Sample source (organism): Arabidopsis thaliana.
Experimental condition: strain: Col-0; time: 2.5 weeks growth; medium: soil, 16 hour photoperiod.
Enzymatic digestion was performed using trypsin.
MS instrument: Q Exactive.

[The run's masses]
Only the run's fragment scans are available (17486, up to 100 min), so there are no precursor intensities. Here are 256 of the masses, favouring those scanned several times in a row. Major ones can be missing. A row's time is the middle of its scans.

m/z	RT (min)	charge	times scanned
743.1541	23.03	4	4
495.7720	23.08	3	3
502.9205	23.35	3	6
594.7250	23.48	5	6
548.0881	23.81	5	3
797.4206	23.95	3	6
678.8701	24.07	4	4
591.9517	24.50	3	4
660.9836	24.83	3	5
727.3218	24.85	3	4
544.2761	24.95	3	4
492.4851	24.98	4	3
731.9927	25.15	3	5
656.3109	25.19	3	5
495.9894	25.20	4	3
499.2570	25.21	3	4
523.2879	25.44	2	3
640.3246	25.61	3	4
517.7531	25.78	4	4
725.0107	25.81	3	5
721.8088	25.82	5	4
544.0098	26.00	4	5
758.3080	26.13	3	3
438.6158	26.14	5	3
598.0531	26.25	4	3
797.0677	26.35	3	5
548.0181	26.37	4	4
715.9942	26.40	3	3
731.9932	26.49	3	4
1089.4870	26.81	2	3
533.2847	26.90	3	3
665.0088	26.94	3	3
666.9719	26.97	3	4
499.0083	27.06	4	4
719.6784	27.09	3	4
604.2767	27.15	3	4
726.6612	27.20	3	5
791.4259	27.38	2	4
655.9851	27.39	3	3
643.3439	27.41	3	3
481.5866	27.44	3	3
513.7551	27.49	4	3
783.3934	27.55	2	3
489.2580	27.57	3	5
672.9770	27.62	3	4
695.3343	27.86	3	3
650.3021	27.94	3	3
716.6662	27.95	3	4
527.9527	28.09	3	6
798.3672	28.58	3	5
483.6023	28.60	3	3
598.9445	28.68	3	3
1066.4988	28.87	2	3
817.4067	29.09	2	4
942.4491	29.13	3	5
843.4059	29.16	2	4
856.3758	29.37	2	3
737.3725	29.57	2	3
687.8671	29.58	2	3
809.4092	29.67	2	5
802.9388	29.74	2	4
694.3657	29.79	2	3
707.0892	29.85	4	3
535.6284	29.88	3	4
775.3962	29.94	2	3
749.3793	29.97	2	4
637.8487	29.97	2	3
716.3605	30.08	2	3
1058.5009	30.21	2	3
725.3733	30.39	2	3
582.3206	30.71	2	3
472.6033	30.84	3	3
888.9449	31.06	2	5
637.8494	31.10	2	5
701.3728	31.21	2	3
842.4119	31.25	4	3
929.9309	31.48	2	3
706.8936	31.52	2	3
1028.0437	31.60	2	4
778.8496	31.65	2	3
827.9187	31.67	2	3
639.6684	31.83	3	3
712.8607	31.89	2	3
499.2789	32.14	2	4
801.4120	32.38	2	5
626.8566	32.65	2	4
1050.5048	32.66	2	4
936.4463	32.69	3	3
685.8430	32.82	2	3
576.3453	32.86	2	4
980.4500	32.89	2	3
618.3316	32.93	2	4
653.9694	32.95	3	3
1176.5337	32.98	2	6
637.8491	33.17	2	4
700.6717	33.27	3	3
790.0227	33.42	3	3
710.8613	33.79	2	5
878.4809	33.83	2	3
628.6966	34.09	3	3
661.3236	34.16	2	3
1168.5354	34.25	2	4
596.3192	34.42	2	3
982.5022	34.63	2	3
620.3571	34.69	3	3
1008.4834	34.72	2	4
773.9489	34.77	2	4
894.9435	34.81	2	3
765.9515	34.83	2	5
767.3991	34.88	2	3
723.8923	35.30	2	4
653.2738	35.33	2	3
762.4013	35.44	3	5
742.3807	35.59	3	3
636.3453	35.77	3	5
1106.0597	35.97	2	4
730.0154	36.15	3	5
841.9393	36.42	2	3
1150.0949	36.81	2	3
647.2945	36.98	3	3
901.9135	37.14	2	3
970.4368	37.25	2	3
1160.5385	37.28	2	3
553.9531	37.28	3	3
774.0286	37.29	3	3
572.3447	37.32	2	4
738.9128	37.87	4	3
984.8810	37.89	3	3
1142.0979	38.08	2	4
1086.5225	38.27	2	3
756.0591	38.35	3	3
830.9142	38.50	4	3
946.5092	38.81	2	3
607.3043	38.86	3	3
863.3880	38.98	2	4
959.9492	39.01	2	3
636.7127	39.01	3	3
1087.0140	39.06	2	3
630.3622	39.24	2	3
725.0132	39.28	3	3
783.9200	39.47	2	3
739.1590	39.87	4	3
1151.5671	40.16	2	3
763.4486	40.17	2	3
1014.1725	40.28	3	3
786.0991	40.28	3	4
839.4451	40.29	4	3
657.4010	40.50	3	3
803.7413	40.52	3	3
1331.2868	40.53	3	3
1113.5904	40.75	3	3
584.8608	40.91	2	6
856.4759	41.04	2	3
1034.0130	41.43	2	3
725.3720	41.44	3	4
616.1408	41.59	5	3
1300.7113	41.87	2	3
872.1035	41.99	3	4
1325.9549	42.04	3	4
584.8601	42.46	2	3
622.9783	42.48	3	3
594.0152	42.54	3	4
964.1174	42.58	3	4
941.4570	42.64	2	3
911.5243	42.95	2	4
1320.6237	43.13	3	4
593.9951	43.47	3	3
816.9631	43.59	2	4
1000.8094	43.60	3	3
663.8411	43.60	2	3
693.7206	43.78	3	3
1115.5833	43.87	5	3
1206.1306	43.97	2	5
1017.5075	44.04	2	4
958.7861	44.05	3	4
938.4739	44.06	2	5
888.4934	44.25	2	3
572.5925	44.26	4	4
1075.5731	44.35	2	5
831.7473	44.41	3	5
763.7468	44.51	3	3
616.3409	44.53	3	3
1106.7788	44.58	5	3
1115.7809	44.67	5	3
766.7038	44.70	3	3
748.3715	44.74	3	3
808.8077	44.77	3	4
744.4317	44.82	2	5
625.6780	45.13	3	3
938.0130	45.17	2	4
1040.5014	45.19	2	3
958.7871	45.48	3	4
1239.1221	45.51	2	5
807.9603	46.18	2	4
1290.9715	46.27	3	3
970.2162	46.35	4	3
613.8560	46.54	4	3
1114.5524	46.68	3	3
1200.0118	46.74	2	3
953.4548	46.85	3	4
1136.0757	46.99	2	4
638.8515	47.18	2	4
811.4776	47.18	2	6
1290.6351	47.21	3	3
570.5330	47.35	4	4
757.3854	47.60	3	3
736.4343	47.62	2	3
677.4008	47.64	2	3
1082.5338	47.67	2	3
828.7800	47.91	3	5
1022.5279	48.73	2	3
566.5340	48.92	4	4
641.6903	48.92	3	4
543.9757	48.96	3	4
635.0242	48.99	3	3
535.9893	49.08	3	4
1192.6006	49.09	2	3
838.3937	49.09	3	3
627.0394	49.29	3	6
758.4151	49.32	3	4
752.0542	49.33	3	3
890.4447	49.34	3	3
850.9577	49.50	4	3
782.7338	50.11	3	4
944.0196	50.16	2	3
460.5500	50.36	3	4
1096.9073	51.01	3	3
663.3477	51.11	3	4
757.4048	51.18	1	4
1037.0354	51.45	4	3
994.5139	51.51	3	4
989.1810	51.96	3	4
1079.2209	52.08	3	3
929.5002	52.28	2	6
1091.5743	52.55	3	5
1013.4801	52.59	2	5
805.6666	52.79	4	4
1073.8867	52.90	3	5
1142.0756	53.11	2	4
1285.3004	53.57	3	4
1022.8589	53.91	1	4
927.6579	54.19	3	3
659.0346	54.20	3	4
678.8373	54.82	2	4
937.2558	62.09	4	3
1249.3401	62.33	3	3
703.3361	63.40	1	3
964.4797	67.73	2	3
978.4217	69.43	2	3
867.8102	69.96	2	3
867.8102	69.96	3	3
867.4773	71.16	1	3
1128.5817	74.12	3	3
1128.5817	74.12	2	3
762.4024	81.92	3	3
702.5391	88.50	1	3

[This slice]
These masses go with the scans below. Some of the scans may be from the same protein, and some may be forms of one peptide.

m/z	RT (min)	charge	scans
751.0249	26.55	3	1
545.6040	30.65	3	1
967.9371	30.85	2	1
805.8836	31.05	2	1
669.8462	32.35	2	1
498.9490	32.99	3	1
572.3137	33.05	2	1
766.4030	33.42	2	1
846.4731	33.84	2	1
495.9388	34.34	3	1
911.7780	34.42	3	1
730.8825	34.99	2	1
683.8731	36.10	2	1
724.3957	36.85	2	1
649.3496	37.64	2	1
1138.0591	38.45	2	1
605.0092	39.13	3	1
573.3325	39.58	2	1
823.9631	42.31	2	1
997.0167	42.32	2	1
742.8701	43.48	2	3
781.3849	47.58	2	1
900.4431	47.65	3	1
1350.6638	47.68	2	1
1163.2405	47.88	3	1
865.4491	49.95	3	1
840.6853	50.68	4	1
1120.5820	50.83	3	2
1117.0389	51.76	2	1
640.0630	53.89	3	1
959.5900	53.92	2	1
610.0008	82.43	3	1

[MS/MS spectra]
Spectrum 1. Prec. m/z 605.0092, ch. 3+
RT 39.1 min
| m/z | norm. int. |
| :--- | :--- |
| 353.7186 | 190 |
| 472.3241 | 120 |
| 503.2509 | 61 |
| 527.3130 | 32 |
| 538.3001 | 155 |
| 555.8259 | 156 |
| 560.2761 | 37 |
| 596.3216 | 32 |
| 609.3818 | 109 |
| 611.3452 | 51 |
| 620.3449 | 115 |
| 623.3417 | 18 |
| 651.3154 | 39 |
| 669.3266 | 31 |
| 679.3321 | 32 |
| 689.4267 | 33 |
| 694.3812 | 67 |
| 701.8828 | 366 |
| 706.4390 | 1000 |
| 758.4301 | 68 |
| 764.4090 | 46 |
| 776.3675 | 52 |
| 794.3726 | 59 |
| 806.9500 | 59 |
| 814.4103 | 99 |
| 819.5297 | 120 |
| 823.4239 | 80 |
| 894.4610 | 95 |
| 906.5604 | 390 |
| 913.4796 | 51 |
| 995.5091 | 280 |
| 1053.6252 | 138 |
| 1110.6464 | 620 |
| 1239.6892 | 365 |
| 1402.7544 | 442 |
Likeliest peptide: TVPIYEGFSLPHAILR (confident, 99%)
Protein: Actin-8 (ACT8, Q96293) (or a close relative)
Fragment matches: 353.7186 = y6²⁺; 472.3241 = y4; 503.2509 = int PIYE; 527.3130 = y9²⁺; 538.3001 = y14³⁺; 555.8259 = y10²⁺; 560.2761 = int PIYEG; 609.3818 = y5; 611.3452 = y11-H2O²⁺; 620.3449 = y11²⁺; 701.8828 = y12²⁺; 706.4390 = y6; 758.4301 = y13²⁺; 806.9500 = y14²⁺; 819.5297 = y7; 906.5604 = y8; 1053.6252 = y9; 1110.6464 = y10; 1239.6892 = y11; 1402.7544 = y12

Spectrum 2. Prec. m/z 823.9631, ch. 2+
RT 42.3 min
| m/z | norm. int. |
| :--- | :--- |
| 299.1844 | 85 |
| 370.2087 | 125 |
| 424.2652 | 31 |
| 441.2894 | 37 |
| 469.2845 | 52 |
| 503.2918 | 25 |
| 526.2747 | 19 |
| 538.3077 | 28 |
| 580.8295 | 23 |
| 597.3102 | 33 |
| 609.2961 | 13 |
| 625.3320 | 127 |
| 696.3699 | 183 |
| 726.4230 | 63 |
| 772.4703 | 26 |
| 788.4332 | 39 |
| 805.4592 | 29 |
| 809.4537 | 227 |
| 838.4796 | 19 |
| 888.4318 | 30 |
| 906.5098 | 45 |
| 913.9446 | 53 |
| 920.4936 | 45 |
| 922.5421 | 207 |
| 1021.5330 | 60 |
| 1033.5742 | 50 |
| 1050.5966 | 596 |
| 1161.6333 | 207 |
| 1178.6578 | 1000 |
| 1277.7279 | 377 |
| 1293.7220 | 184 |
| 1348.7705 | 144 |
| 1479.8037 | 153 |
Likeliest peptide: LANAVQQLLASSYLR (fairly confident, 90%)
Protein: Glycerol-3-phosphate dehydrogenase [NAD(+)] 2, chloroplastic (GLY1, Q949Q0)
Fragment matches: 370.2087 = b4; 469.2845 = b5; 538.3077 = y4; 580.8295 = y10-H2O²⁺; 625.3320 = y5; 696.3699 = y6; 809.4537 = y7; 838.4796 = b8; 922.5421 = y8; 1033.5742 = y9-NH3; 1050.5966 = y9; 1161.6333 = y10-NH3; 1178.6578 = y10; 1277.7279 = y11; 1348.7705 = y12

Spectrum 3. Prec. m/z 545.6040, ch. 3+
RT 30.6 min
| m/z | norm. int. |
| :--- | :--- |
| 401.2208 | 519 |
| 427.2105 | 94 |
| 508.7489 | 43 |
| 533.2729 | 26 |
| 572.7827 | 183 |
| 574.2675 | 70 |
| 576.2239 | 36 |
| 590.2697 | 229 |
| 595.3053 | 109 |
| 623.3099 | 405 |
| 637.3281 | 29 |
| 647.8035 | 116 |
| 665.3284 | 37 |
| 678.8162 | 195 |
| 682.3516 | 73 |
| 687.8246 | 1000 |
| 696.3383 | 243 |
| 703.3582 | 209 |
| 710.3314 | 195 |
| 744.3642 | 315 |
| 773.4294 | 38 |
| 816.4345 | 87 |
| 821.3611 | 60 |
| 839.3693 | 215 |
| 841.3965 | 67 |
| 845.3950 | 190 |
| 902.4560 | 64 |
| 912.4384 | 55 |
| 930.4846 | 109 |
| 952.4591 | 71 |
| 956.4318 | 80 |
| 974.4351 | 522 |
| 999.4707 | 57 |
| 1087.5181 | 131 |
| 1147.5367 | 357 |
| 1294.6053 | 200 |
Likeliest peptide: FLETGASAWRDPER (confident, 99%)
Protein: ATPase GET3D, chloroplastic (GET3D, Q6DYE4)
Fragment matches: 401.2208 = y3; 508.7489 = y8²⁺; 572.7827 = y10²⁺; 623.3099 = y11²⁺; 678.8162 = y12-H2O²⁺; 687.8246 = y12²⁺; 744.3642 = y13²⁺; 841.3965 = y6-NH3; 912.4384 = y7-NH3; 999.4707 = y8-NH3; 1087.5181 = y9
Likely also present: LKPFGC[Carbamidomethyl]NLLYHDR, 3+, precursor 544.95. Ions: 590.2697 = y4; 703.3582 = b6; 816.4345 = y6; 930.4846 = b8; 1147.5367 = y9; 1294.6053 = y10

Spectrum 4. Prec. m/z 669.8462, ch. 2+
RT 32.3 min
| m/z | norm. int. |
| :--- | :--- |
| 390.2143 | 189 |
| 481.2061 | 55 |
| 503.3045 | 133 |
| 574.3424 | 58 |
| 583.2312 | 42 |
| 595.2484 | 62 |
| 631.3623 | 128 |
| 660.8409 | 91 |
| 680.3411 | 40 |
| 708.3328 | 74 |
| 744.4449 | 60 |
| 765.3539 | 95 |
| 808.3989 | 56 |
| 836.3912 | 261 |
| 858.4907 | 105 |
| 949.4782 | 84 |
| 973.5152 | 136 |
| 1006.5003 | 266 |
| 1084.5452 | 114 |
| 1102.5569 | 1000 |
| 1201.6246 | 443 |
Likeliest peptide: HVEDNLGALGWK (confident, 99%)
Protein: Pyridoxal reductase, chloroplastic (PLR1, Q56Y42)
Fragment matches: 390.2143 = y3; 481.2061 = b4; 503.3045 = y4; 574.3424 = y5; 595.2484 = b5; 631.3623 = y6; 660.8409 = precursor-H2O²⁺; 680.3411 = a6; 708.3328 = b6; 744.4449 = y7; 765.3539 = b7; 808.3989 = a8; 836.3912 = b8; 858.4907 = y8; 949.4782 = b9; 973.5152 = y9; 1006.5003 = b10; 1084.5452 = y10-H2O; 1102.5569 = y10; 1201.6246 = y11

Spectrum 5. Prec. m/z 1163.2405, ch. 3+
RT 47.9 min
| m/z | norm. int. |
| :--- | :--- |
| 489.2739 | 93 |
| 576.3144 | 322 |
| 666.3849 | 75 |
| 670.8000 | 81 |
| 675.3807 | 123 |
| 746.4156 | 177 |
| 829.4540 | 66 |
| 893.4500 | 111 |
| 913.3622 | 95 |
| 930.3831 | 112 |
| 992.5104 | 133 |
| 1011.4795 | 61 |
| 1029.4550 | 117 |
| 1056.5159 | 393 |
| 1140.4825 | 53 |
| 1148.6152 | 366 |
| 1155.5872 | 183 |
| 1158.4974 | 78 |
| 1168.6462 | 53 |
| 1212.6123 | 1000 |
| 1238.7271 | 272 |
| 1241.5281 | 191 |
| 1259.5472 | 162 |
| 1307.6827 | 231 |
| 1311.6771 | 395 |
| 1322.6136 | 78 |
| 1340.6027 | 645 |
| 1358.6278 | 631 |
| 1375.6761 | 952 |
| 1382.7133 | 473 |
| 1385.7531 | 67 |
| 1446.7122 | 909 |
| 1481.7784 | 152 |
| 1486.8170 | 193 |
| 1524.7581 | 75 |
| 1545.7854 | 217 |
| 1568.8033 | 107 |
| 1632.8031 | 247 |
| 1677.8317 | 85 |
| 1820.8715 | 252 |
Likeliest peptide: AVDQNSEGEVETVPIVSTSVAYGVYM[Oxidation]AVSSNLR (confident, 99%)
Protein: Protein RETICULATA-RELATED 4, chloroplastic (RER4, Q94CJ5)
Fragment matches: 489.2739 = y4; 576.3144 = y5; 675.3807 = y6; 746.4156 = y7; 829.4540 = y8-CH4SO; 893.4500 = y8; 913.3622 = b9-NH3; 930.3831 = b9; 1029.4550 = b10; 1056.5159 = y9; 1140.4825 = b11-H2O; 1148.6152 = y11-CH4SO; 1155.5872 = y10; 1158.4974 = b11; 1212.6123 = y11; 1241.5281 = b12-H2O; 1259.5472 = b12; 1311.6771 = y12-CH4SO; 1340.6027 = b13-H2O; 1358.6278 = b13; 1375.6761 = y12; 1382.7133 = y13-CH4SO; 1446.7122 = y13; 1481.7784 = y14-CH4SO; 1545.7854 = y14; 1632.8031 = y15; 1820.8715 = y17

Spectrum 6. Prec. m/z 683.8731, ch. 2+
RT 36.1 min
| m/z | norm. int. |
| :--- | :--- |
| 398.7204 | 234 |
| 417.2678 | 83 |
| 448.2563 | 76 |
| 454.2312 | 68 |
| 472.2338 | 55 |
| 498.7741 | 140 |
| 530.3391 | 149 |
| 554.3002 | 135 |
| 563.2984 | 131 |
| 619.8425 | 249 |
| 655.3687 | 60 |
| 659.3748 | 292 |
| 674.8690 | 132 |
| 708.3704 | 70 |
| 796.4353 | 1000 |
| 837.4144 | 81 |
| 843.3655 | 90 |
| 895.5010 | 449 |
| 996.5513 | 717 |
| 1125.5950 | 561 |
Likeliest peptide: GALETVHEILER (confident, 99%)
Protein: ATP phosphoribosyltransferase 2, chloroplastic (HISN1B, Q8GSJ1)
Fragment matches: 398.7204 = y6²⁺; 448.2563 = y7²⁺; 454.2312 = b5-H2O; 498.7741 = y8²⁺; 554.3002 = y9-H2O²⁺; 563.2984 = y9²⁺; 619.8425 = y10²⁺; 659.3748 = y5; 674.8690 = precursor-H2O²⁺; 708.3704 = b7; 796.4353 = y6; 837.4144 = b8; 895.5010 = y7; 996.5513 = y8; 1125.5950 = y9

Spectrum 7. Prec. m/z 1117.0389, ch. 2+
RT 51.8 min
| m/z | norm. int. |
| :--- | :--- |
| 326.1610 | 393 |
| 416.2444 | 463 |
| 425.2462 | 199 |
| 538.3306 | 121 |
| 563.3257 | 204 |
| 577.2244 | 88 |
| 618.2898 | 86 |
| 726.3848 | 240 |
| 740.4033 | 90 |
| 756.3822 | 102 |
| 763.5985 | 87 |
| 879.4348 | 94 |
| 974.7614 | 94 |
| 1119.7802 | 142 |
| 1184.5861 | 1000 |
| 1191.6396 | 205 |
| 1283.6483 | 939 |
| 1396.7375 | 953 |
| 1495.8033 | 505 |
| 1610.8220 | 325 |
Likeliest peptide: no peptide assigned

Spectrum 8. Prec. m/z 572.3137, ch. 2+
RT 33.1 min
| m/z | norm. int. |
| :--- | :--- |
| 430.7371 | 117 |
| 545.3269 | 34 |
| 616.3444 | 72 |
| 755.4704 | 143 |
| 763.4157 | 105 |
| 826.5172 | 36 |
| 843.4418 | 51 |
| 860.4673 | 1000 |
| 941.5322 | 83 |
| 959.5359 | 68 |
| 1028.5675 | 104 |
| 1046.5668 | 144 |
Likeliest peptide: PSVPFAEQLR (confident, 99%)
Protein: F19P19.12 protein (F19P19.12, P93818)
Fragment matches: 430.7371 = y7²⁺; 616.3444 = y5; 763.4157 = y6; 843.4418 = y7-NH3; 860.4673 = y7; 941.5322 = y8-H2O; 959.5359 = y8; 1046.5668 = y9

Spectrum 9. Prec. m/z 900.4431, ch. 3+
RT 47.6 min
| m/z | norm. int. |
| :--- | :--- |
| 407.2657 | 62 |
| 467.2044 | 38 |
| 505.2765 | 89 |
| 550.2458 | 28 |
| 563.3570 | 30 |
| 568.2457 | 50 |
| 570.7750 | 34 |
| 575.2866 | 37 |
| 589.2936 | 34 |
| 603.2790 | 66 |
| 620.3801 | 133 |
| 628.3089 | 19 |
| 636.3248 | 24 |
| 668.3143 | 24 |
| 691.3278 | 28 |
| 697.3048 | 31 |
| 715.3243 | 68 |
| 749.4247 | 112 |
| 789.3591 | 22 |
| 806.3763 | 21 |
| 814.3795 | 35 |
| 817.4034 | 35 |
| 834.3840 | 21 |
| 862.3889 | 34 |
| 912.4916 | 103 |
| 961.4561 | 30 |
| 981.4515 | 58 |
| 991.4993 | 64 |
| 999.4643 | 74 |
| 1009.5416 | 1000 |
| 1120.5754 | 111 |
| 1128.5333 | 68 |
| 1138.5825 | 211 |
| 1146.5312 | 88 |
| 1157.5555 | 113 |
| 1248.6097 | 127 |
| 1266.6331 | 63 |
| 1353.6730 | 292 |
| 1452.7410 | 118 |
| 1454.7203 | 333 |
Likeliest peptide: GQVFGFDTFFVTSQEPYEGGVLFK (confident, 99%)
Protein: Probable zinc metalloprotease EGY2, chloroplastic (EGY2, Q9FFK3)
Fragment matches: 407.2657 = y3; 505.2765 = y9²⁺; 563.3570 = y5; 603.2790 = int PYEGGV; 620.3801 = y6; 636.3248 = b6; 749.4247 = y7; 834.3840 = b8-H2O; 912.4916 = y8; 981.4515 = b9-H2O; 999.4643 = b9; 1009.5416 = y9; 1120.5754 = y10-H2O; 1128.5333 = b10-H2O; 1138.5825 = y10; 1146.5312 = b10; 1266.6331 = y11; 1353.6730 = y12; 1454.7203 = y13

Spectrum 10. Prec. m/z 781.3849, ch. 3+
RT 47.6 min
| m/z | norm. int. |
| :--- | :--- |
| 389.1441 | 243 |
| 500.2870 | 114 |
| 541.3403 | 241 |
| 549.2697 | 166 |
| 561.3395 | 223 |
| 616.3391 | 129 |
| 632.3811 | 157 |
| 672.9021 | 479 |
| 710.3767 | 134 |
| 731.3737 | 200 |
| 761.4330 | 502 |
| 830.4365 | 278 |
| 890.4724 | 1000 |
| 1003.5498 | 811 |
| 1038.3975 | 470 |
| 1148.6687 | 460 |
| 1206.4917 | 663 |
Likeliest peptide: LTEEM[Oxidation]DSTDVSLLEEAMGIIK picked at isotope +2 (fairly confident, 90%)
Protein: Peptide chain release factor PrfB1, chloroplastic (PRFB1, Q9LVY0)
Fragment matches: 561.3395 = y5; 632.3811 = y6; 761.4330 = y7; 890.4724 = y8; 1003.5498 = y9; 1038.3975 = b9; 1206.4917 = b11-H2O

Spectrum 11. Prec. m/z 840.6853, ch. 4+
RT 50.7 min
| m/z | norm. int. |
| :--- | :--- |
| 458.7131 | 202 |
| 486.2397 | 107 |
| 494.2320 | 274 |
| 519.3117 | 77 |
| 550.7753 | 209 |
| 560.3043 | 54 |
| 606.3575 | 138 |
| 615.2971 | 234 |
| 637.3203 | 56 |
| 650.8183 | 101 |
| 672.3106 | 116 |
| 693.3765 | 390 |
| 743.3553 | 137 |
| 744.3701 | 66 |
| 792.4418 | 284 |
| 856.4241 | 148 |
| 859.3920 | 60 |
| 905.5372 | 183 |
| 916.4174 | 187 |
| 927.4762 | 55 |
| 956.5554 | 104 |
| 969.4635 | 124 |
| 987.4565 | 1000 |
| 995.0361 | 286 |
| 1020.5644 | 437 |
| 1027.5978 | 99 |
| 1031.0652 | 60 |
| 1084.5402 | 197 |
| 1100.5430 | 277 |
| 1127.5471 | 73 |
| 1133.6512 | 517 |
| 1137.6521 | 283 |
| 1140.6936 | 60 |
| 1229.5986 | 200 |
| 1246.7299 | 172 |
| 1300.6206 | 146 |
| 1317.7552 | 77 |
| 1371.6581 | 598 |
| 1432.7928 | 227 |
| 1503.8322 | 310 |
Likeliest peptide: HVTFSTADGALEAAPAM[Oxidation]GIADAILDLVSSGTTLK (confident, 99%)
Protein: ATP phosphoribosyltransferase 2, chloroplastic (HISN1B, Q8GSJ1)
Fragment matches: 458.7131 = b9²⁺; 486.2397 = int PAM[Oxidation]GI; 494.2320 = b10²⁺; 519.3117 = y5; 550.7753 = b11²⁺; 615.2971 = b12²⁺; 650.8183 = b13²⁺; 693.3765 = y7; 744.3701 = b7; 792.4418 = y8; 859.3920 = b8; 905.5372 = y9; 916.4174 = b9; 987.4565 = b10; 995.0361 = y20²⁺; 1020.5644 = y10; 1100.5430 = b11; 1133.6512 = y11; 1229.5986 = b12; 1246.7299 = y12; 1300.6206 = b13; 1317.7552 = y13; 1371.6581 = b14; 1432.7928 = y14; 1503.8322 = y15

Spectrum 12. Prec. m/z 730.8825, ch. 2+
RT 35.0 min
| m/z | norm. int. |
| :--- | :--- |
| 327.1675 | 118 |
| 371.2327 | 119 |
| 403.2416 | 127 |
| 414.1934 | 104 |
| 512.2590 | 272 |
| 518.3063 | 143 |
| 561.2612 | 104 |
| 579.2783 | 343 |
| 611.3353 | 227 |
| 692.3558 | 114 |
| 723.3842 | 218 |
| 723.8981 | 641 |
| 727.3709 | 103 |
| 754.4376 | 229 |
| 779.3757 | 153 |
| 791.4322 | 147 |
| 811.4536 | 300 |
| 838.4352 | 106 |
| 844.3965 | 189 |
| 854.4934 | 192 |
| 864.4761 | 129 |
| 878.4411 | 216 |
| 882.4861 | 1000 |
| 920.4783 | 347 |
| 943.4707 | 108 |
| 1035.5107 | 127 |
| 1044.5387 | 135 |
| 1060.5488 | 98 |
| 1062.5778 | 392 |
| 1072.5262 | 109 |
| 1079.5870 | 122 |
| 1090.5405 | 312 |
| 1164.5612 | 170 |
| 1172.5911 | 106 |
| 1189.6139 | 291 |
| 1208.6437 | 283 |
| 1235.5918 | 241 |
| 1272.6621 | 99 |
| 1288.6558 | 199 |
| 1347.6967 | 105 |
Likeliest peptide: GTIVFVHGAPTQSF (confident, 99%)
Protein: hypothetical protein (At1g52510, A0A178W824)
Fragment matches: 327.1675 = int PTQ; 371.2327 = b4; 414.1934 = y8-NH3²⁺; 518.3063 = b5; 561.2612 = y5-H2O; 579.2783 = y5; 754.4376 = b7; 811.4536 = b8; 844.3965 = y8; 854.4934 = a9; 864.4761 = b9-H2O; 882.4861 = b9; 943.4707 = y9; 1062.5778 = b11-H2O; 1072.5262 = y10-H2O; 1090.5405 = y10; 1172.5911 = y11-NH3; 1189.6139 = y11; 1208.6437 = b12

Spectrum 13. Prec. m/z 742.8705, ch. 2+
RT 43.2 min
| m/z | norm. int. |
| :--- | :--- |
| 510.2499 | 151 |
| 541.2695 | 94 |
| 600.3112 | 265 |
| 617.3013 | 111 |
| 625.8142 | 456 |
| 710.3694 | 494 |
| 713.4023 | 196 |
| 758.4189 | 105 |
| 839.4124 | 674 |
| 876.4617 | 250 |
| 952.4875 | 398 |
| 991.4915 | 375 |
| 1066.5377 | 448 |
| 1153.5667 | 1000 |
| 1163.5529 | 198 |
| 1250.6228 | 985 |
Likeliest peptide: SFPSNLESIMFGR (confident, 99%)
Protein: Serine/threonine-protein kinase STN8, chloroplastic (STN8, Q9LZV4)
Fragment matches: 510.2499 = y4; 617.3013 = y11-NH3²⁺; 625.8142 = y11²⁺; 710.3694 = y6; 839.4124 = y7; 952.4875 = y8; 1066.5377 = y9; 1153.5667 = y10; 1250.6228 = y11

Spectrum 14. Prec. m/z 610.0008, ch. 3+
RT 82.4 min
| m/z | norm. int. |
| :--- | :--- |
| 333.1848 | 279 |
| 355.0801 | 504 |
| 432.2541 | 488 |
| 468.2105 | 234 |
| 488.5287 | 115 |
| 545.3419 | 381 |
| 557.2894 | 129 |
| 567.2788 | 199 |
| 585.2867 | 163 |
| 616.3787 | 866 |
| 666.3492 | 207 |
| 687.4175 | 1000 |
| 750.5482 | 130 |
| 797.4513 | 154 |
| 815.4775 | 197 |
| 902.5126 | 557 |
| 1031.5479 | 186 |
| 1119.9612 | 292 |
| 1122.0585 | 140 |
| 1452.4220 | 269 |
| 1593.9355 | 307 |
Likeliest peptide: EIEGGVVLESQAALVASR (confident, 99%)
Protein: ATP phosphoribosyltransferase 2, chloroplastic (HISN1B, Q8GSJ1) (or a close relative)
Fragment matches: 333.1848 = y3; 432.2541 = y4; 468.2105 = b5-H2O; 545.3419 = y5; 567.2788 = b6-H2O; 585.2867 = b6; 616.3787 = y6; 666.3492 = b7-H2O; 687.4175 = y7; 797.4513 = b8; 815.4775 = y8; 902.5126 = y9; 1031.5479 = y10

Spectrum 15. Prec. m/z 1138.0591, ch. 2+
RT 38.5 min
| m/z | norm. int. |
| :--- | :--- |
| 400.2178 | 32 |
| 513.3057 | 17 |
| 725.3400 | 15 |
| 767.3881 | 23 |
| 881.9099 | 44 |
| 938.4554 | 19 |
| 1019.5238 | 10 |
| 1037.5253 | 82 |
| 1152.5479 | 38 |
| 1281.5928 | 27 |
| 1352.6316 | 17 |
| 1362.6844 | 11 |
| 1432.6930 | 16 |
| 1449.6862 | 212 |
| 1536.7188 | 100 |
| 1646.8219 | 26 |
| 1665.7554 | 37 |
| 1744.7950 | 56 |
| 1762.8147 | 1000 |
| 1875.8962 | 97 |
Likeliest peptide: SAIQLPESPAEDGNVGQMLYR (confident, 99%)
Protein: hypothetical protein (At1g52510, A0A178W824)
Fragment matches: 400.2178 = b4; 513.3057 = b5; 725.3400 = y13²⁺; 767.3881 = y6; 881.9099 = y16²⁺; 938.4554 = y17²⁺; 1037.5253 = y9; 1152.5479 = y10; 1281.5928 = y11; 1352.6316 = y12; 1449.6862 = y13; 1536.7188 = y14; 1665.7554 = y15; 1744.7950 = y16-H2O; 1762.8147 = y16; 1875.8962 = y17

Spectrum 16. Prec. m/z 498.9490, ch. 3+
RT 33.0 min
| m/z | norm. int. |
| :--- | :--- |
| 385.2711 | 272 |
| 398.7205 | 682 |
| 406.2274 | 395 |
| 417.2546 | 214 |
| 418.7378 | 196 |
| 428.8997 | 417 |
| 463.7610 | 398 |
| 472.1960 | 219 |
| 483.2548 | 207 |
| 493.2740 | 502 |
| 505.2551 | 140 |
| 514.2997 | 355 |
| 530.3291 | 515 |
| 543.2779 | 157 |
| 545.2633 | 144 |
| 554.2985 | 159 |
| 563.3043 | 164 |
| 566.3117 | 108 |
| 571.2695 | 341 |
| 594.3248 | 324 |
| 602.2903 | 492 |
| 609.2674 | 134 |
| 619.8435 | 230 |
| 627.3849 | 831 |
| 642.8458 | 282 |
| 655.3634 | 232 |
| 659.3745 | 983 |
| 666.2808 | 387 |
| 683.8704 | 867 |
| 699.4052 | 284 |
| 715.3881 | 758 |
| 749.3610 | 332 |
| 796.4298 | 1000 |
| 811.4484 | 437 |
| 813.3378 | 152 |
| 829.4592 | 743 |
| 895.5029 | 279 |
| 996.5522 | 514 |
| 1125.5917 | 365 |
Compared with scan 6, the neutral mass is about 128.09 Da heavier. Recurring here: scan 6's y5, y6, y6²⁺, y7, y8, y9, y9²⁺ and y10²⁺.
Likeliest peptide: KGALETVHEILER (confident, 99%)
Protein: ATP phosphoribosyltransferase 2, chloroplastic (HISN1B, Q8GSJ1)
Fragment matches: 398.7205 = y6²⁺; 418.7378 = b8²⁺; 483.2548 = b9²⁺; 493.2740 = precursor-NH3³⁺; 530.3291 = y4; 554.2985 = y9-H2O²⁺; 563.3043 = y9²⁺; 619.8435 = y10²⁺; 655.3634 = y11²⁺; 659.3745 = y5; 683.8704 = y12²⁺; 699.4052 = b7; 796.4298 = y6; 895.5029 = y7; 996.5522 = y8; 1125.5917 = y9

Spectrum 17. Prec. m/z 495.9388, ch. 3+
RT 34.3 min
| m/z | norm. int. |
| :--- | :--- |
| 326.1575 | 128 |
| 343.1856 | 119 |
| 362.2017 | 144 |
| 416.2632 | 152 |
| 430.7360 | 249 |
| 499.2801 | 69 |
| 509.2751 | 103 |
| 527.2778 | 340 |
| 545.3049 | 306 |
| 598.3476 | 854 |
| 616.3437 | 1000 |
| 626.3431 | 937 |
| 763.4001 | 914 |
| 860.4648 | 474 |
Compared with scan 8, this peptide measures about 342.18 Da heavier. Shared peaks include that scan's y5, y7 and y7²⁺.
Likeliest peptide: WRPSVPFAEQLR (confident, 99%)
Protein: F19P19.12 protein (F19P19.12, P93818)
Fragment matches: 343.1856 = b2; 362.2017 = b6²⁺; 416.2632 = y3; 430.7360 = y7²⁺; 499.2801 = a4; 527.2778 = b4; 545.3049 = y4; 598.3476 = a5; 616.3437 = y5; 626.3431 = b5; 860.4648 = y7

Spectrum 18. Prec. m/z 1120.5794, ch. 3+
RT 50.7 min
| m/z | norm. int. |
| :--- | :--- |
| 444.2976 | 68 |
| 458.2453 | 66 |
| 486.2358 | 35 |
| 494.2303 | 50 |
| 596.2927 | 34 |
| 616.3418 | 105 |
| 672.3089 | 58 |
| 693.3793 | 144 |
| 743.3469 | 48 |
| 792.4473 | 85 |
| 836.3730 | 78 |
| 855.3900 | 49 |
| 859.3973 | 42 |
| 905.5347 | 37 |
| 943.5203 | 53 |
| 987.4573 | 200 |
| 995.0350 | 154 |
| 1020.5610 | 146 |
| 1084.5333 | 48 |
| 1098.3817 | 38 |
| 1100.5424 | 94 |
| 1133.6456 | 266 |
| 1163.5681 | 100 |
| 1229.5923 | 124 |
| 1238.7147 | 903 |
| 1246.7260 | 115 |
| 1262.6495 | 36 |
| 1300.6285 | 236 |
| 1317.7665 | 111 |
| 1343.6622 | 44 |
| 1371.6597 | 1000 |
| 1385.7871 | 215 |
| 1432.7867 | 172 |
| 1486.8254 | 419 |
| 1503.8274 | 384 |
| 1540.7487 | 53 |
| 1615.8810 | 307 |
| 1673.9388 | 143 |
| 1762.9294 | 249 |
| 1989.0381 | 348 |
Same neutral mass as scan 11, in a different charge state and at about the same time. Recurring here: scan 11's y9, y10, y11, y12, y13, y14, y15 and y20²⁺.
Likeliest peptide: HVTFSTADGALEAAPAM[Oxidation]GIADAILDLVSSGTTLK (fairly confident, 90%)
Protein: ATP phosphoribosyltransferase 2, chloroplastic (HISN1B, Q8GSJ1)
Fragment matches: 486.2358 = int PAM[Oxidation]GI; 494.2303 = b10²⁺; 693.3793 = y7; 792.4473 = y8; 859.3973 = b8; 905.5347 = y9; 987.4573 = b10; 995.0350 = y20²⁺; 1020.5610 = y10; 1100.5424 = b11; 1133.6456 = y11; 1229.5923 = b12; 1246.7260 = y12; 1300.6285 = b13; 1317.7665 = y13; 1343.6622 = a14; 1371.6597 = b14; 1432.7867 = y14; 1503.8274 = y15; 1673.9388 = y17
Likely also present: MPTFFETFPVVLVDGDGIVR, 2+, precursor 1120.08. Ions: 444.2976 = y4; 616.3418 = y6; 943.5203 = y9; 1238.7147 = y12; 1385.7871 = y13; 1486.8254 = y14; 1615.8810 = y15

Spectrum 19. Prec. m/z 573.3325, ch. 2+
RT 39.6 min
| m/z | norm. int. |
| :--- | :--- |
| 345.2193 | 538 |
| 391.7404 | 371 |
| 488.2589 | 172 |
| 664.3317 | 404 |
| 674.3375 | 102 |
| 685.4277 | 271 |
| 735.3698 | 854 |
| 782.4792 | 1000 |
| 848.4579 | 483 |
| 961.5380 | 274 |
Likeliest peptide: LALLAGFDPTK (confident, 99%)
Protein: Diaminopimelate decarboxylase 2, chloroplastic (LYSA2, Q94A94)
Fragment matches: 664.3317 = y6; 735.3698 = y7; 848.4579 = y8; 961.5380 = y9

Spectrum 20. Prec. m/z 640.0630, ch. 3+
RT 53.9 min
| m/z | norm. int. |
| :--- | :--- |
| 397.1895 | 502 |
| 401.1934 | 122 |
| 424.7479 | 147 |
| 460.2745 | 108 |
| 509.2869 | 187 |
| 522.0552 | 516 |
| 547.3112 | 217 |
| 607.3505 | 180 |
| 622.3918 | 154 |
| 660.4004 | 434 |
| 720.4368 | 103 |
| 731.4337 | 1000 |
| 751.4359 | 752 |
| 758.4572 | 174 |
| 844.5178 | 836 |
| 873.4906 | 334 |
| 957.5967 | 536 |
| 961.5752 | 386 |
Likeliest peptide: QILPGLEPLLLALSEIAK (fairly confident, 90%)
Protein: Pyridoxal reductase, chloroplastic (PLR1, Q56Y42)
Fragment matches: 460.2745 = y4; 547.3112 = y5; 607.3505 = int PGLEPL; 622.3918 = b6; 660.4004 = y6; 731.4337 = y7; 751.4359 = b7; 844.5178 = y8; 957.5967 = y9; 961.5752 = b9

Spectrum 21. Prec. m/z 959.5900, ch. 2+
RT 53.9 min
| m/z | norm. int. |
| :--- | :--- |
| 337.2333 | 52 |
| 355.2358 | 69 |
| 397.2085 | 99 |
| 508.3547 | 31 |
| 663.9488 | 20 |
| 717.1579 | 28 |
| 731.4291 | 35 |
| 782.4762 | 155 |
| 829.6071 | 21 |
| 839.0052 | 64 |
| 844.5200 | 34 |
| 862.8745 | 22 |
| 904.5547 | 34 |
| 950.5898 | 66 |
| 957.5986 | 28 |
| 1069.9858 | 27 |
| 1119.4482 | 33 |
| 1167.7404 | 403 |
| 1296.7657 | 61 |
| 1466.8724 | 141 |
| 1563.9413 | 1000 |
The same neutral mass as scan 20, at another charge and at about the same time. The peaks in common include scan 20's y7, y8 and y9.
Likeliest peptide: QILPGLEPLLLALSEIAK (fairly confident, 90%)
Protein: Pyridoxal reductase, chloroplastic (PLR1, Q56Y42)
Fragment matches: 355.2358 = b3; 397.2085 = int PGLE; 731.4291 = y7; 782.4762 = y15²⁺; 839.0052 = y16²⁺; 844.5200 = y8; 950.5898 = precursor-H2O²⁺; 957.5986 = y9; 1167.7404 = y11; 1296.7657 = y12; 1466.8724 = y14; 1563.9413 = y15

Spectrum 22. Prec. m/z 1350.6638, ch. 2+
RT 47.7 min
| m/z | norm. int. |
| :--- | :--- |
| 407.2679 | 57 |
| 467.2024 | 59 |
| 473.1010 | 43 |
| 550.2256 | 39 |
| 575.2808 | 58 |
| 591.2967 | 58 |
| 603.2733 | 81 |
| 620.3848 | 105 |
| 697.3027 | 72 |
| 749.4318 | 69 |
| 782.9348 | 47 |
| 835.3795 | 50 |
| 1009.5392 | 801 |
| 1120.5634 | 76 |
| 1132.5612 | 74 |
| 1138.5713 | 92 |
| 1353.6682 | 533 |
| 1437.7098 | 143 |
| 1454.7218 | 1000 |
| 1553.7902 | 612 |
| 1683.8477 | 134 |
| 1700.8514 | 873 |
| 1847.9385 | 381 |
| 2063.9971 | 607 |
Likeliest peptide: GQVFGFDTFFVTSQEPYEGGVLFK picked at isotope +1 (fairly confident, 90%)
Protein: Probable zinc metalloprotease EGY2, chloroplastic (EGY2, Q9FFK3)
Fragment matches: 407.2679 = y3; 620.3848 = y6; 749.4318 = y7; 1009.5392 = y9; 1120.5634 = y10-H2O; 1138.5713 = y10; 1353.6682 = y12; 1437.7098 = y13-NH3; 1454.7218 = y13; 1553.7902 = y14; 1683.8477 = y15-NH3; 1700.8514 = y15; 1847.9385 = y16; 2063.9971 = y18

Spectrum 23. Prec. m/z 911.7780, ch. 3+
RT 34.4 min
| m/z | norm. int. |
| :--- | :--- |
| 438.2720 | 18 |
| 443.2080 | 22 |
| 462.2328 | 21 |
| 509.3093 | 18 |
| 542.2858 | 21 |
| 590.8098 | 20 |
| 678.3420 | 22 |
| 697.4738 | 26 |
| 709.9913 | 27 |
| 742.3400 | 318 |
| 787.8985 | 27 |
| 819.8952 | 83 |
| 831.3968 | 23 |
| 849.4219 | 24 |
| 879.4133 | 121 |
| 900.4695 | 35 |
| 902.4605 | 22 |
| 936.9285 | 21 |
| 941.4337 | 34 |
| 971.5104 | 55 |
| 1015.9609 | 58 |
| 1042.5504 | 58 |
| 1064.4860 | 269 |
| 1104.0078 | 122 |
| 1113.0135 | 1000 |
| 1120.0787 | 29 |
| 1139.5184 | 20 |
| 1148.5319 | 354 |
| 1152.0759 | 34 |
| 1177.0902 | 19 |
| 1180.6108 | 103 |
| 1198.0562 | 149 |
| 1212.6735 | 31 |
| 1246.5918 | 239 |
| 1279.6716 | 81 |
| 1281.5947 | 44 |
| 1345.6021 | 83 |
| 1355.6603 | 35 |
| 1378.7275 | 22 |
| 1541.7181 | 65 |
Likeliest peptide: VAAPVAPPSADSAEDREQLAESYGFR (fairly confident, 90%)
Protein: Omega-6 fatty acid desaturase, chloroplastic (FAD6, P46312)
Fragment matches: 438.2720 = b5; 509.3093 = b6; 678.3420 = y11²⁺; 831.3968 = y23³⁺; 879.4133 = y15²⁺; 936.9285 = y16²⁺; 1015.9609 = y18²⁺; 1064.4860 = y19²⁺; 1104.0078 = y20-H2O²⁺; 1113.0135 = y20²⁺; 1139.5184 = y21-H2O²⁺; 1148.5319 = y21²⁺; 1198.0562 = y22²⁺; 1246.5918 = y23²⁺

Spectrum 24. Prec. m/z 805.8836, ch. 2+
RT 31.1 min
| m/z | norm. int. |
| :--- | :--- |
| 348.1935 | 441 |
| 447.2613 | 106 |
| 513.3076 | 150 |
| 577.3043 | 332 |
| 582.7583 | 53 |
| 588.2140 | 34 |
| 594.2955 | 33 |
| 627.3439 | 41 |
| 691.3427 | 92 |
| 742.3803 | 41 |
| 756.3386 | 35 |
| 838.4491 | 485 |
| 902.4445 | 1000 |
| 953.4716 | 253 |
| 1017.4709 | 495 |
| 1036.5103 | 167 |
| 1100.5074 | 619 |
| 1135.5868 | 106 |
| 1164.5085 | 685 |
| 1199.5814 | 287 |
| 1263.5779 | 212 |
Likeliest peptide: SFLVM[Oxidation]DPNNPM[Oxidation]SVK (fairly confident, 90%)
Protein: ATPase GET3D, chloroplastic (GET3D, Q6DYE4)
Fragment matches: 348.1935 = b3; 447.2613 = b4; 513.3076 = y5-CH4SO; 577.3043 = y5; 582.7583 = y10²⁺; 594.2955 = b5; 691.3427 = y6; 742.3803 = b7-CH4SO; 838.4491 = y8-CH4SO; 902.4445 = y8; 953.4716 = y9-CH4SO; 1017.4709 = y9; 1100.5074 = y10-CH4SO; 1164.5085 = y10; 1199.5814 = y11-CH4SO; 1263.5779 = y11

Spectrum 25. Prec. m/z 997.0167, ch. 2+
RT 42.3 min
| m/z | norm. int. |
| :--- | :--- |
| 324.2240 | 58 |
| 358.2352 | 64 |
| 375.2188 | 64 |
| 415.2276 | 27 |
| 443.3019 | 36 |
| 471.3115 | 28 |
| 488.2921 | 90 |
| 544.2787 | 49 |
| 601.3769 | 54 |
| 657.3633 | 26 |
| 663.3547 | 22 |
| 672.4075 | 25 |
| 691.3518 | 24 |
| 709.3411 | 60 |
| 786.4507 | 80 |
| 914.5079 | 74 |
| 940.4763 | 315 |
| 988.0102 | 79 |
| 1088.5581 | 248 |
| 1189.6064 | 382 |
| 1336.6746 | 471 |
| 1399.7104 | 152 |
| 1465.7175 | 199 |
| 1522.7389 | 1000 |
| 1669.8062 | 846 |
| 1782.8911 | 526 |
Likeliest peptide: IPLFGEFTC[Propionamide]QNAILAER (fairly confident, 90%)
Protein: hypothetical protein (At1g52510, A0A178W824)
Fragment matches: 544.2787 = int PLFGE; 657.3633 = b6; 672.4075 = y6; 691.3518 = int PLFGEF; 786.4507 = y7; 914.5079 = y8; 940.4763 = y16²⁺; 988.0102 = precursor-H2O²⁺; 1088.5581 = y9; 1189.6064 = y10; 1336.6746 = y11; 1465.7175 = y12; 1522.7389 = y13; 1669.8062 = y14; 1782.8911 = y15

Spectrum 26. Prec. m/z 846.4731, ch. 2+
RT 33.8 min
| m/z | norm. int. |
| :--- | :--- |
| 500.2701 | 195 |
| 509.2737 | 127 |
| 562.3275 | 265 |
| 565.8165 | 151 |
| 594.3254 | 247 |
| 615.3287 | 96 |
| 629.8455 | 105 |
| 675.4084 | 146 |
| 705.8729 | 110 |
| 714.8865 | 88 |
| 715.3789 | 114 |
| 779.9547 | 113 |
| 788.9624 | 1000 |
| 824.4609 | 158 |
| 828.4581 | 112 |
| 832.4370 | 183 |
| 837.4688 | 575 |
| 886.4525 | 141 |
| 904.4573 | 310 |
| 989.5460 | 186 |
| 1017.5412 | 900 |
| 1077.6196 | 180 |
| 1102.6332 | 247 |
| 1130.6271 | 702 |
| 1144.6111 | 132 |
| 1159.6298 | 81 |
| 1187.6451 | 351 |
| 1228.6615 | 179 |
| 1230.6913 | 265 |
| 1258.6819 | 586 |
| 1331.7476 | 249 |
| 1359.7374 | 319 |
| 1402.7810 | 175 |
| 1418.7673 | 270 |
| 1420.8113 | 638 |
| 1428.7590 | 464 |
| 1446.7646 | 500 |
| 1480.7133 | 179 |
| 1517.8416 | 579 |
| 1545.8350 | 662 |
Likeliest peptide: DRPFVTSTIIGATSVK (confident, 99%)
Protein: F19P19.12 protein (F19P19.12, P93818)
Fragment matches: 500.2701 = b9-H2O²⁺; 509.2737 = b9²⁺; 562.3275 = y6; 565.8165 = b10²⁺; 594.3254 = b11²⁺; 615.3287 = b5; 629.8455 = b12²⁺; 675.4084 = y7; 714.8865 = b14-H2O²⁺; 715.3789 = b14-NH3²⁺; 779.9547 = y15-H2O²⁺; 788.9624 = y15²⁺; 837.4688 = precursor-H2O²⁺; 886.4525 = b8-H2O; 904.4573 = b8; 989.5460 = a9; 1017.5412 = b9; 1077.6196 = y11; 1102.6332 = a10; 1130.6271 = b10; 1187.6451 = b11; 1230.6913 = a12; 1258.6819 = b12; 1359.7374 = b13; 1418.7673 = a14; 1420.8113 = y14; 1428.7590 = b14-H2O; 1446.7646 = b14; 1517.8416 = a15; 1545.8350 = b15

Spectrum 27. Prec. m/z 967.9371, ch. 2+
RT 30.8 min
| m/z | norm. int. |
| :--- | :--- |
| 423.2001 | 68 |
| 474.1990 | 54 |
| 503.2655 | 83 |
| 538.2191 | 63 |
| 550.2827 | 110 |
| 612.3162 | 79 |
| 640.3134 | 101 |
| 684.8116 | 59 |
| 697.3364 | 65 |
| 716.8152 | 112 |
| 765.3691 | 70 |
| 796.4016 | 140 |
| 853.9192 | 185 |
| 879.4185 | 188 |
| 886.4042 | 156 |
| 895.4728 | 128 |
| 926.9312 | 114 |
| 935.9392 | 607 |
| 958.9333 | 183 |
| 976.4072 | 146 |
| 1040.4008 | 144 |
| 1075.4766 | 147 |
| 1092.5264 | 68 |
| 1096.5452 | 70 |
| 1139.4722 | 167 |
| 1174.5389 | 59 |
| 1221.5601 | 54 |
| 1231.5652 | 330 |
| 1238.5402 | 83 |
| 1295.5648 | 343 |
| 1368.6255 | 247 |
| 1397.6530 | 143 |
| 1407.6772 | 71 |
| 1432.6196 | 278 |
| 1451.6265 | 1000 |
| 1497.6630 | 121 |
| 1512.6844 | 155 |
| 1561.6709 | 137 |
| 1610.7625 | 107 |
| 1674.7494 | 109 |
Likeliest peptide: YPIEHGVVSNWDDM[Oxidation]EK (confident, 99%)
Protein: Actin-8 (ACT8, Q96293) (or a close relative)
Fragment matches: 423.2001 = int EHGV; 538.2191 = y4; 612.3162 = a5; 640.3134 = b5; 684.8116 = y12-CH4SO²⁺; 697.3364 = b6; 716.8152 = y12²⁺; 796.4016 = b7; 886.4042 = y15²⁺; 895.4728 = b8; 935.9392 = precursor-CH4SO²⁺; 958.9333 = precursor-H2O²⁺; 976.4072 = y8-CH4SO; 1040.4008 = y8; 1075.4766 = y9-CH4SO; 1096.5452 = b10; 1139.4722 = y9; 1174.5389 = y10-CH4SO; 1231.5652 = y11-CH4SO; 1238.5402 = y10; 1295.5648 = y11; 1368.6255 = y12-CH4SO; 1397.6530 = b12; 1432.6196 = y12; 1497.6630 = y13-CH4SO; 1512.6844 = b13; 1561.6709 = y13; 1674.7494 = y14

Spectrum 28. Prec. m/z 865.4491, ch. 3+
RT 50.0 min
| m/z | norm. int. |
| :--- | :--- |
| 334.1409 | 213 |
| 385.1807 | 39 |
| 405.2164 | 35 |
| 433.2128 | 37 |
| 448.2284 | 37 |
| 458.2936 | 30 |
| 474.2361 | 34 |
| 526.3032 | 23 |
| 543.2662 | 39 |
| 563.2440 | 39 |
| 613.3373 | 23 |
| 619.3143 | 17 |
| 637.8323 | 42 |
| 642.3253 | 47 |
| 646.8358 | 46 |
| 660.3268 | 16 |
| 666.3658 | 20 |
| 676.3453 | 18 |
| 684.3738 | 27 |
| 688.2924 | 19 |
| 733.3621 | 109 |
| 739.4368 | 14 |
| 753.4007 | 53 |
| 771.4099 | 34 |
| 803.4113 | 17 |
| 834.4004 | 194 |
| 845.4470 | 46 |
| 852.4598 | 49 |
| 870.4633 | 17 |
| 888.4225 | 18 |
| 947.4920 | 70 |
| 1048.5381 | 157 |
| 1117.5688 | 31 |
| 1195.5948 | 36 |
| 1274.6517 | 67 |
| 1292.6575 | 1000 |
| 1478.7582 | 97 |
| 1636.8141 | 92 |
Likeliest peptide: ADFVPLPFASASVPFTITGLDWDK (fairly confident, 90%)
Protein: ATPase GET3D, chloroplastic (GET3D, Q6DYE4)
Fragment matches: 334.1409 = b3; 405.2164 = a4; 433.2128 = b4; 474.2361 = y8²⁺; 526.3032 = int PLPFA; 563.2440 = y4; 613.3373 = int PLPFAS; 637.8323 = y11-H2O²⁺; 646.8358 = y11²⁺; 733.3621 = y6; 834.4004 = y7; 947.4920 = y8; 1048.5381 = y9; 1195.5948 = y10; 1274.6517 = y11-H2O; 1292.6575 = y11; 1478.7582 = y13; 1636.8141 = y15

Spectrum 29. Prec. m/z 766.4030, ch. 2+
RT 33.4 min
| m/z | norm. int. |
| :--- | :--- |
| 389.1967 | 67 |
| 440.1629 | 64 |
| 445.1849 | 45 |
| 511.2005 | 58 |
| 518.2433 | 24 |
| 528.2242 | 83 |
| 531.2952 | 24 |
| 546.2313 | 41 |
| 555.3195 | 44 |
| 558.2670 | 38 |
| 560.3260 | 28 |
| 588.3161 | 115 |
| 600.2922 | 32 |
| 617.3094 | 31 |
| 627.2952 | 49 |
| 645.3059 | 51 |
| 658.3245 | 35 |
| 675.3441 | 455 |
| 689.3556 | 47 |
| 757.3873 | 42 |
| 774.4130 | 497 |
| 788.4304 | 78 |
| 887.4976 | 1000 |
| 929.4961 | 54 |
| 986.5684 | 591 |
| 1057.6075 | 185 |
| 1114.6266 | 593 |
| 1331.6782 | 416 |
Likeliest peptide: SLGC[Carbamidomethyl]GAVLVSGNELR (confident, 99%)
Protein: Diaminopimelate decarboxylase 1, chloroplastic (LYSA1, Q949X7) (or a close relative)
Fragment matches: 518.2433 = a6; 528.2242 = b6-H2O; 531.2952 = y4; 546.2313 = b6; 588.3161 = y5; 617.3094 = a7; 627.2952 = b7-H2O; 645.3059 = b7; 658.3245 = y6-NH3; 675.3441 = y6; 774.4130 = y7; 887.4976 = y8; 986.5684 = y9; 1057.6075 = y10; 1114.6266 = y11; 1331.6782 = y13

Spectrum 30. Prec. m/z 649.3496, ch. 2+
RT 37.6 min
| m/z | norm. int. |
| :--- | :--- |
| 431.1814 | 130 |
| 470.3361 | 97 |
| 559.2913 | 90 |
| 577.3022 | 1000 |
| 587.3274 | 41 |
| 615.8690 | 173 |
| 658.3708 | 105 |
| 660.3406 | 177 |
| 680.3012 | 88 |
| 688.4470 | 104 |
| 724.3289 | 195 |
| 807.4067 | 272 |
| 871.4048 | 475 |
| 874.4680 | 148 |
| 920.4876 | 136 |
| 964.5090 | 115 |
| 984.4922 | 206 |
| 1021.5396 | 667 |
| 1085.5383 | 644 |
Likeliest peptide: LVTLFM[Oxidation]PGFEK (confident, 99%)
Protein: ATPase GET3D, chloroplastic (GET3D, Q6DYE4)
Fragment matches: 559.2913 = y5-H2O; 577.3022 = y5; 660.3406 = y6-CH4SO; 724.3289 = y6; 807.4067 = y7-CH4SO; 871.4048 = y7; 920.4876 = y8-CH4SO; 984.4922 = y8; 1021.5396 = y9-CH4SO; 1085.5383 = y9

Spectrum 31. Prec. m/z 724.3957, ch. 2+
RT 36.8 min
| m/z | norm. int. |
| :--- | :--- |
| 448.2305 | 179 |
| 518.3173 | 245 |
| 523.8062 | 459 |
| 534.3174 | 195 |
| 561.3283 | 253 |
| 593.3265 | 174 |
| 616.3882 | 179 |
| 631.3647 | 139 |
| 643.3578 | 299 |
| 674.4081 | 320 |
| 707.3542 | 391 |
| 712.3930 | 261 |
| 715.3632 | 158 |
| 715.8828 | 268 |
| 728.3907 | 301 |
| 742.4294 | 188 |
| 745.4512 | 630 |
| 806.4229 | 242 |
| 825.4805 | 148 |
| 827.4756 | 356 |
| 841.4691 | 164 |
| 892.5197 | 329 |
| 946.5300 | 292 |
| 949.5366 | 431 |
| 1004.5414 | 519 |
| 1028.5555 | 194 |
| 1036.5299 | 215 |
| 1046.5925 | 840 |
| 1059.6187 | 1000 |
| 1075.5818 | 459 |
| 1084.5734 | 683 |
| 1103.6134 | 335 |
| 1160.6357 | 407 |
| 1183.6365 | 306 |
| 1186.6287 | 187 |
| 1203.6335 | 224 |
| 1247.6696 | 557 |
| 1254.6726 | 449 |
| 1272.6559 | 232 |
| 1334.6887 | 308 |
Likeliest peptide: LSSGGPGFALLETAK (confident, 99%)
Protein: hypothetical protein (At1g52510, A0A178W824)
Fragment matches: 523.8062 = y10²⁺; 561.3283 = y5; 674.4081 = y6; 715.8828 = precursor-NH3²⁺; 745.4512 = y7; 892.5197 = y8; 949.5366 = y9; 1046.5925 = y10; 1103.6134 = y11; 1160.6357 = y12; 1247.6696 = y13; 1334.6887 = y14

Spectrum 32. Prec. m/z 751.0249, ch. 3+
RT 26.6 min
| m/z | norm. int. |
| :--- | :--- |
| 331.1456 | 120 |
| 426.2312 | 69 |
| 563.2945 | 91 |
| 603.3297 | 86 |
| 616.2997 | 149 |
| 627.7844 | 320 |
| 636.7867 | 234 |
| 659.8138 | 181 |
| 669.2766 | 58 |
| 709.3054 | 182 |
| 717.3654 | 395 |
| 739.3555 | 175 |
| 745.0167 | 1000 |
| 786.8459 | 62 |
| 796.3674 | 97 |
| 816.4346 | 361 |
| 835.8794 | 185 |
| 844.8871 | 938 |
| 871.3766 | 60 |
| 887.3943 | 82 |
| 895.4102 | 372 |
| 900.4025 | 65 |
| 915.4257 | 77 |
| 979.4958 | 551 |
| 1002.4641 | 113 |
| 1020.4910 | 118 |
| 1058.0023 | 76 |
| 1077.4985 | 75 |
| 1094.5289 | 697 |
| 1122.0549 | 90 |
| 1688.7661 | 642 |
Likeliest peptide: HPNITPGTDSHDYVNSNLNR (confident, 99%)
Protein: Polypyrimidine tract-binding protein homolog 3 (At1g43190, Q6ICX4)
Fragment matches: 563.2945 = b5; 603.3297 = y5; 616.2997 = y10²⁺; 627.7844 = b12-H2O²⁺; 636.7867 = b12²⁺; 659.8138 = y11²⁺; 709.3054 = b13-H2O²⁺; 717.3654 = b7; 745.0167 = precursor-H2O³⁺; 796.3674 = y14²⁺; 816.4346 = y7; 835.8794 = y15-H2O²⁺; 844.8871 = y15²⁺; 895.4102 = y16²⁺; 915.4257 = b9-H2O; 979.4958 = y8; 1002.4641 = b10-H2O; 1020.4910 = b10; 1077.4985 = y9-NH3; 1094.5289 = y9; 1688.7661 = y15

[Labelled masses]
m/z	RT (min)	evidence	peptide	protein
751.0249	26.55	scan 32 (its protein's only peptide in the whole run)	HPNITPGTDSHDYVNSNLNR	At1g43190 (rests on one peptide)
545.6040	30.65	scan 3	FLETGASAWRDPER	GET3D
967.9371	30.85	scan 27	YPIEHGVVSNWDDM[Oxidation]EK	ACT8 (or a close relative)
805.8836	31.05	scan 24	SFLVM[Oxidation]DPNNPM[Oxidation]SVK	GET3D
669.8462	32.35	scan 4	HVEDNLGALGWK	PLR1
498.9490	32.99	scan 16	KGALETVHEILER	HISN1B
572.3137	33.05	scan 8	PSVPFAEQLR	F19P19.12
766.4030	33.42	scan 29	SLGC[Carbamidomethyl]GAVLVSGNELR	LYSA1 (or a close relative)
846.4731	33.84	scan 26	DRPFVTSTIIGATSVK	F19P19.12
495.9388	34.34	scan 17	WRPSVPFAEQLR	F19P19.12
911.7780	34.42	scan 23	VAAPVAPPSADSAEDREQLAESYGFR	FAD6
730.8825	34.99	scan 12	GTIVFVHGAPTQSF	hypothetical protein (A0A178W824)
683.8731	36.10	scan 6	GALETVHEILER	HISN1B
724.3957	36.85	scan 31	LSSGGPGFALLETAK	hypothetical protein (A0A178W824)
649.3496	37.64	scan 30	LVTLFM[Oxidation]PGFEK	GET3D
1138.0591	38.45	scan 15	SAIQLPESPAEDGNVGQMLYR	hypothetical protein (A0A178W824)
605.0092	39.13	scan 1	TVPIYEGFSLPHAILR	ACT8 (or a close relative)
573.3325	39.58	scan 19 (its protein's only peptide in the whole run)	LALLAGFDPTK	LYSA2 (rests on one peptide)
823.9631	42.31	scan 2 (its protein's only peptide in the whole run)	LANAVQQLLASSYLR	GLY1 (rests on one peptide)
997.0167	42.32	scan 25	IPLFGEFTC[Propionamide]QNAILAER	hypothetical protein (A0A178W824)
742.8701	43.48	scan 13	SFPSNLESIMFGR	STN8
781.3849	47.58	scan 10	LTEEM[Oxidation]DSTDVSLLEEAMGIIK picked at isotope +2	PRFB1
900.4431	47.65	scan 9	GQVFGFDTFFVTSQEPYEGGVLFK	EGY2
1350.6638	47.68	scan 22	GQVFGFDTFFVTSQEPYEGGVLFK picked at isotope +1	EGY2
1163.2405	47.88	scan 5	AVDQNSEGEVETVPIVSTSVAYGVYM[Oxidation]AVSSNLR	RER4
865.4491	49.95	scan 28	ADFVPLPFASASVPFTITGLDWDK	GET3D
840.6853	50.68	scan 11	HVTFSTADGALEAAPAM[Oxidation]GIADAILDLVSSGTTLK	HISN1B
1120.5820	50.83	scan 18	HVTFSTADGALEAAPAM[Oxidation]GIADAILDLVSSGTTLK	HISN1B
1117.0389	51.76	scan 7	unknown	-
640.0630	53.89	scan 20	QILPGLEPLLLALSEIAK	PLR1
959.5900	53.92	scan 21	QILPGLEPLLLALSEIAK	PLR1
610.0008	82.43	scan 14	EIEGGVVLESQAALVASR	HISN1B (or a close relative)

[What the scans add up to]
- Scans 1 and 27: 2 peptides of Actin-8 (ACT8, Q96293). These scans cover residues 71-86 and 164-179 of its 377 residues. Each could also come from a close relative.
- Scans 3, 24, 28 and 30: 4 peptides of ATPase GET3D, chloroplastic (GET3D, Q6DYE4). These scans cover residues 273-286, 289-302, 336-359 and 395-405 of its 455 residues.
- Scans 4, 20 and 21: 2 peptides of Pyridoxal reductase, chloroplastic (PLR1, Q56Y42). These scans cover residues 279-296 and 326-337 of its 365 residues.
- Scans 6, 11, 14, 16 and 18: 4 peptides of ATP phosphoribosyltransferase 2, chloroplastic (HISN1B, Q8GSJ1). These scans cover residues 228-261, 267-284 and 291-303 of its 413 residues. 1 of the peptides could also come from a close relative.
- Scans 8, 17 and 26: 3 peptides of F19P19.12 protein (F19P19.12, P93818). These scans cover residues 248-259 and 401-416 of its 453 residues.
- Scans 12, 15, 25 and 31: 4 peptides of hypothetical protein (At1g52510, A0A178W824). These scans cover residues 74-94, 126-139, 248-264 and 287-301 of its 380 residues.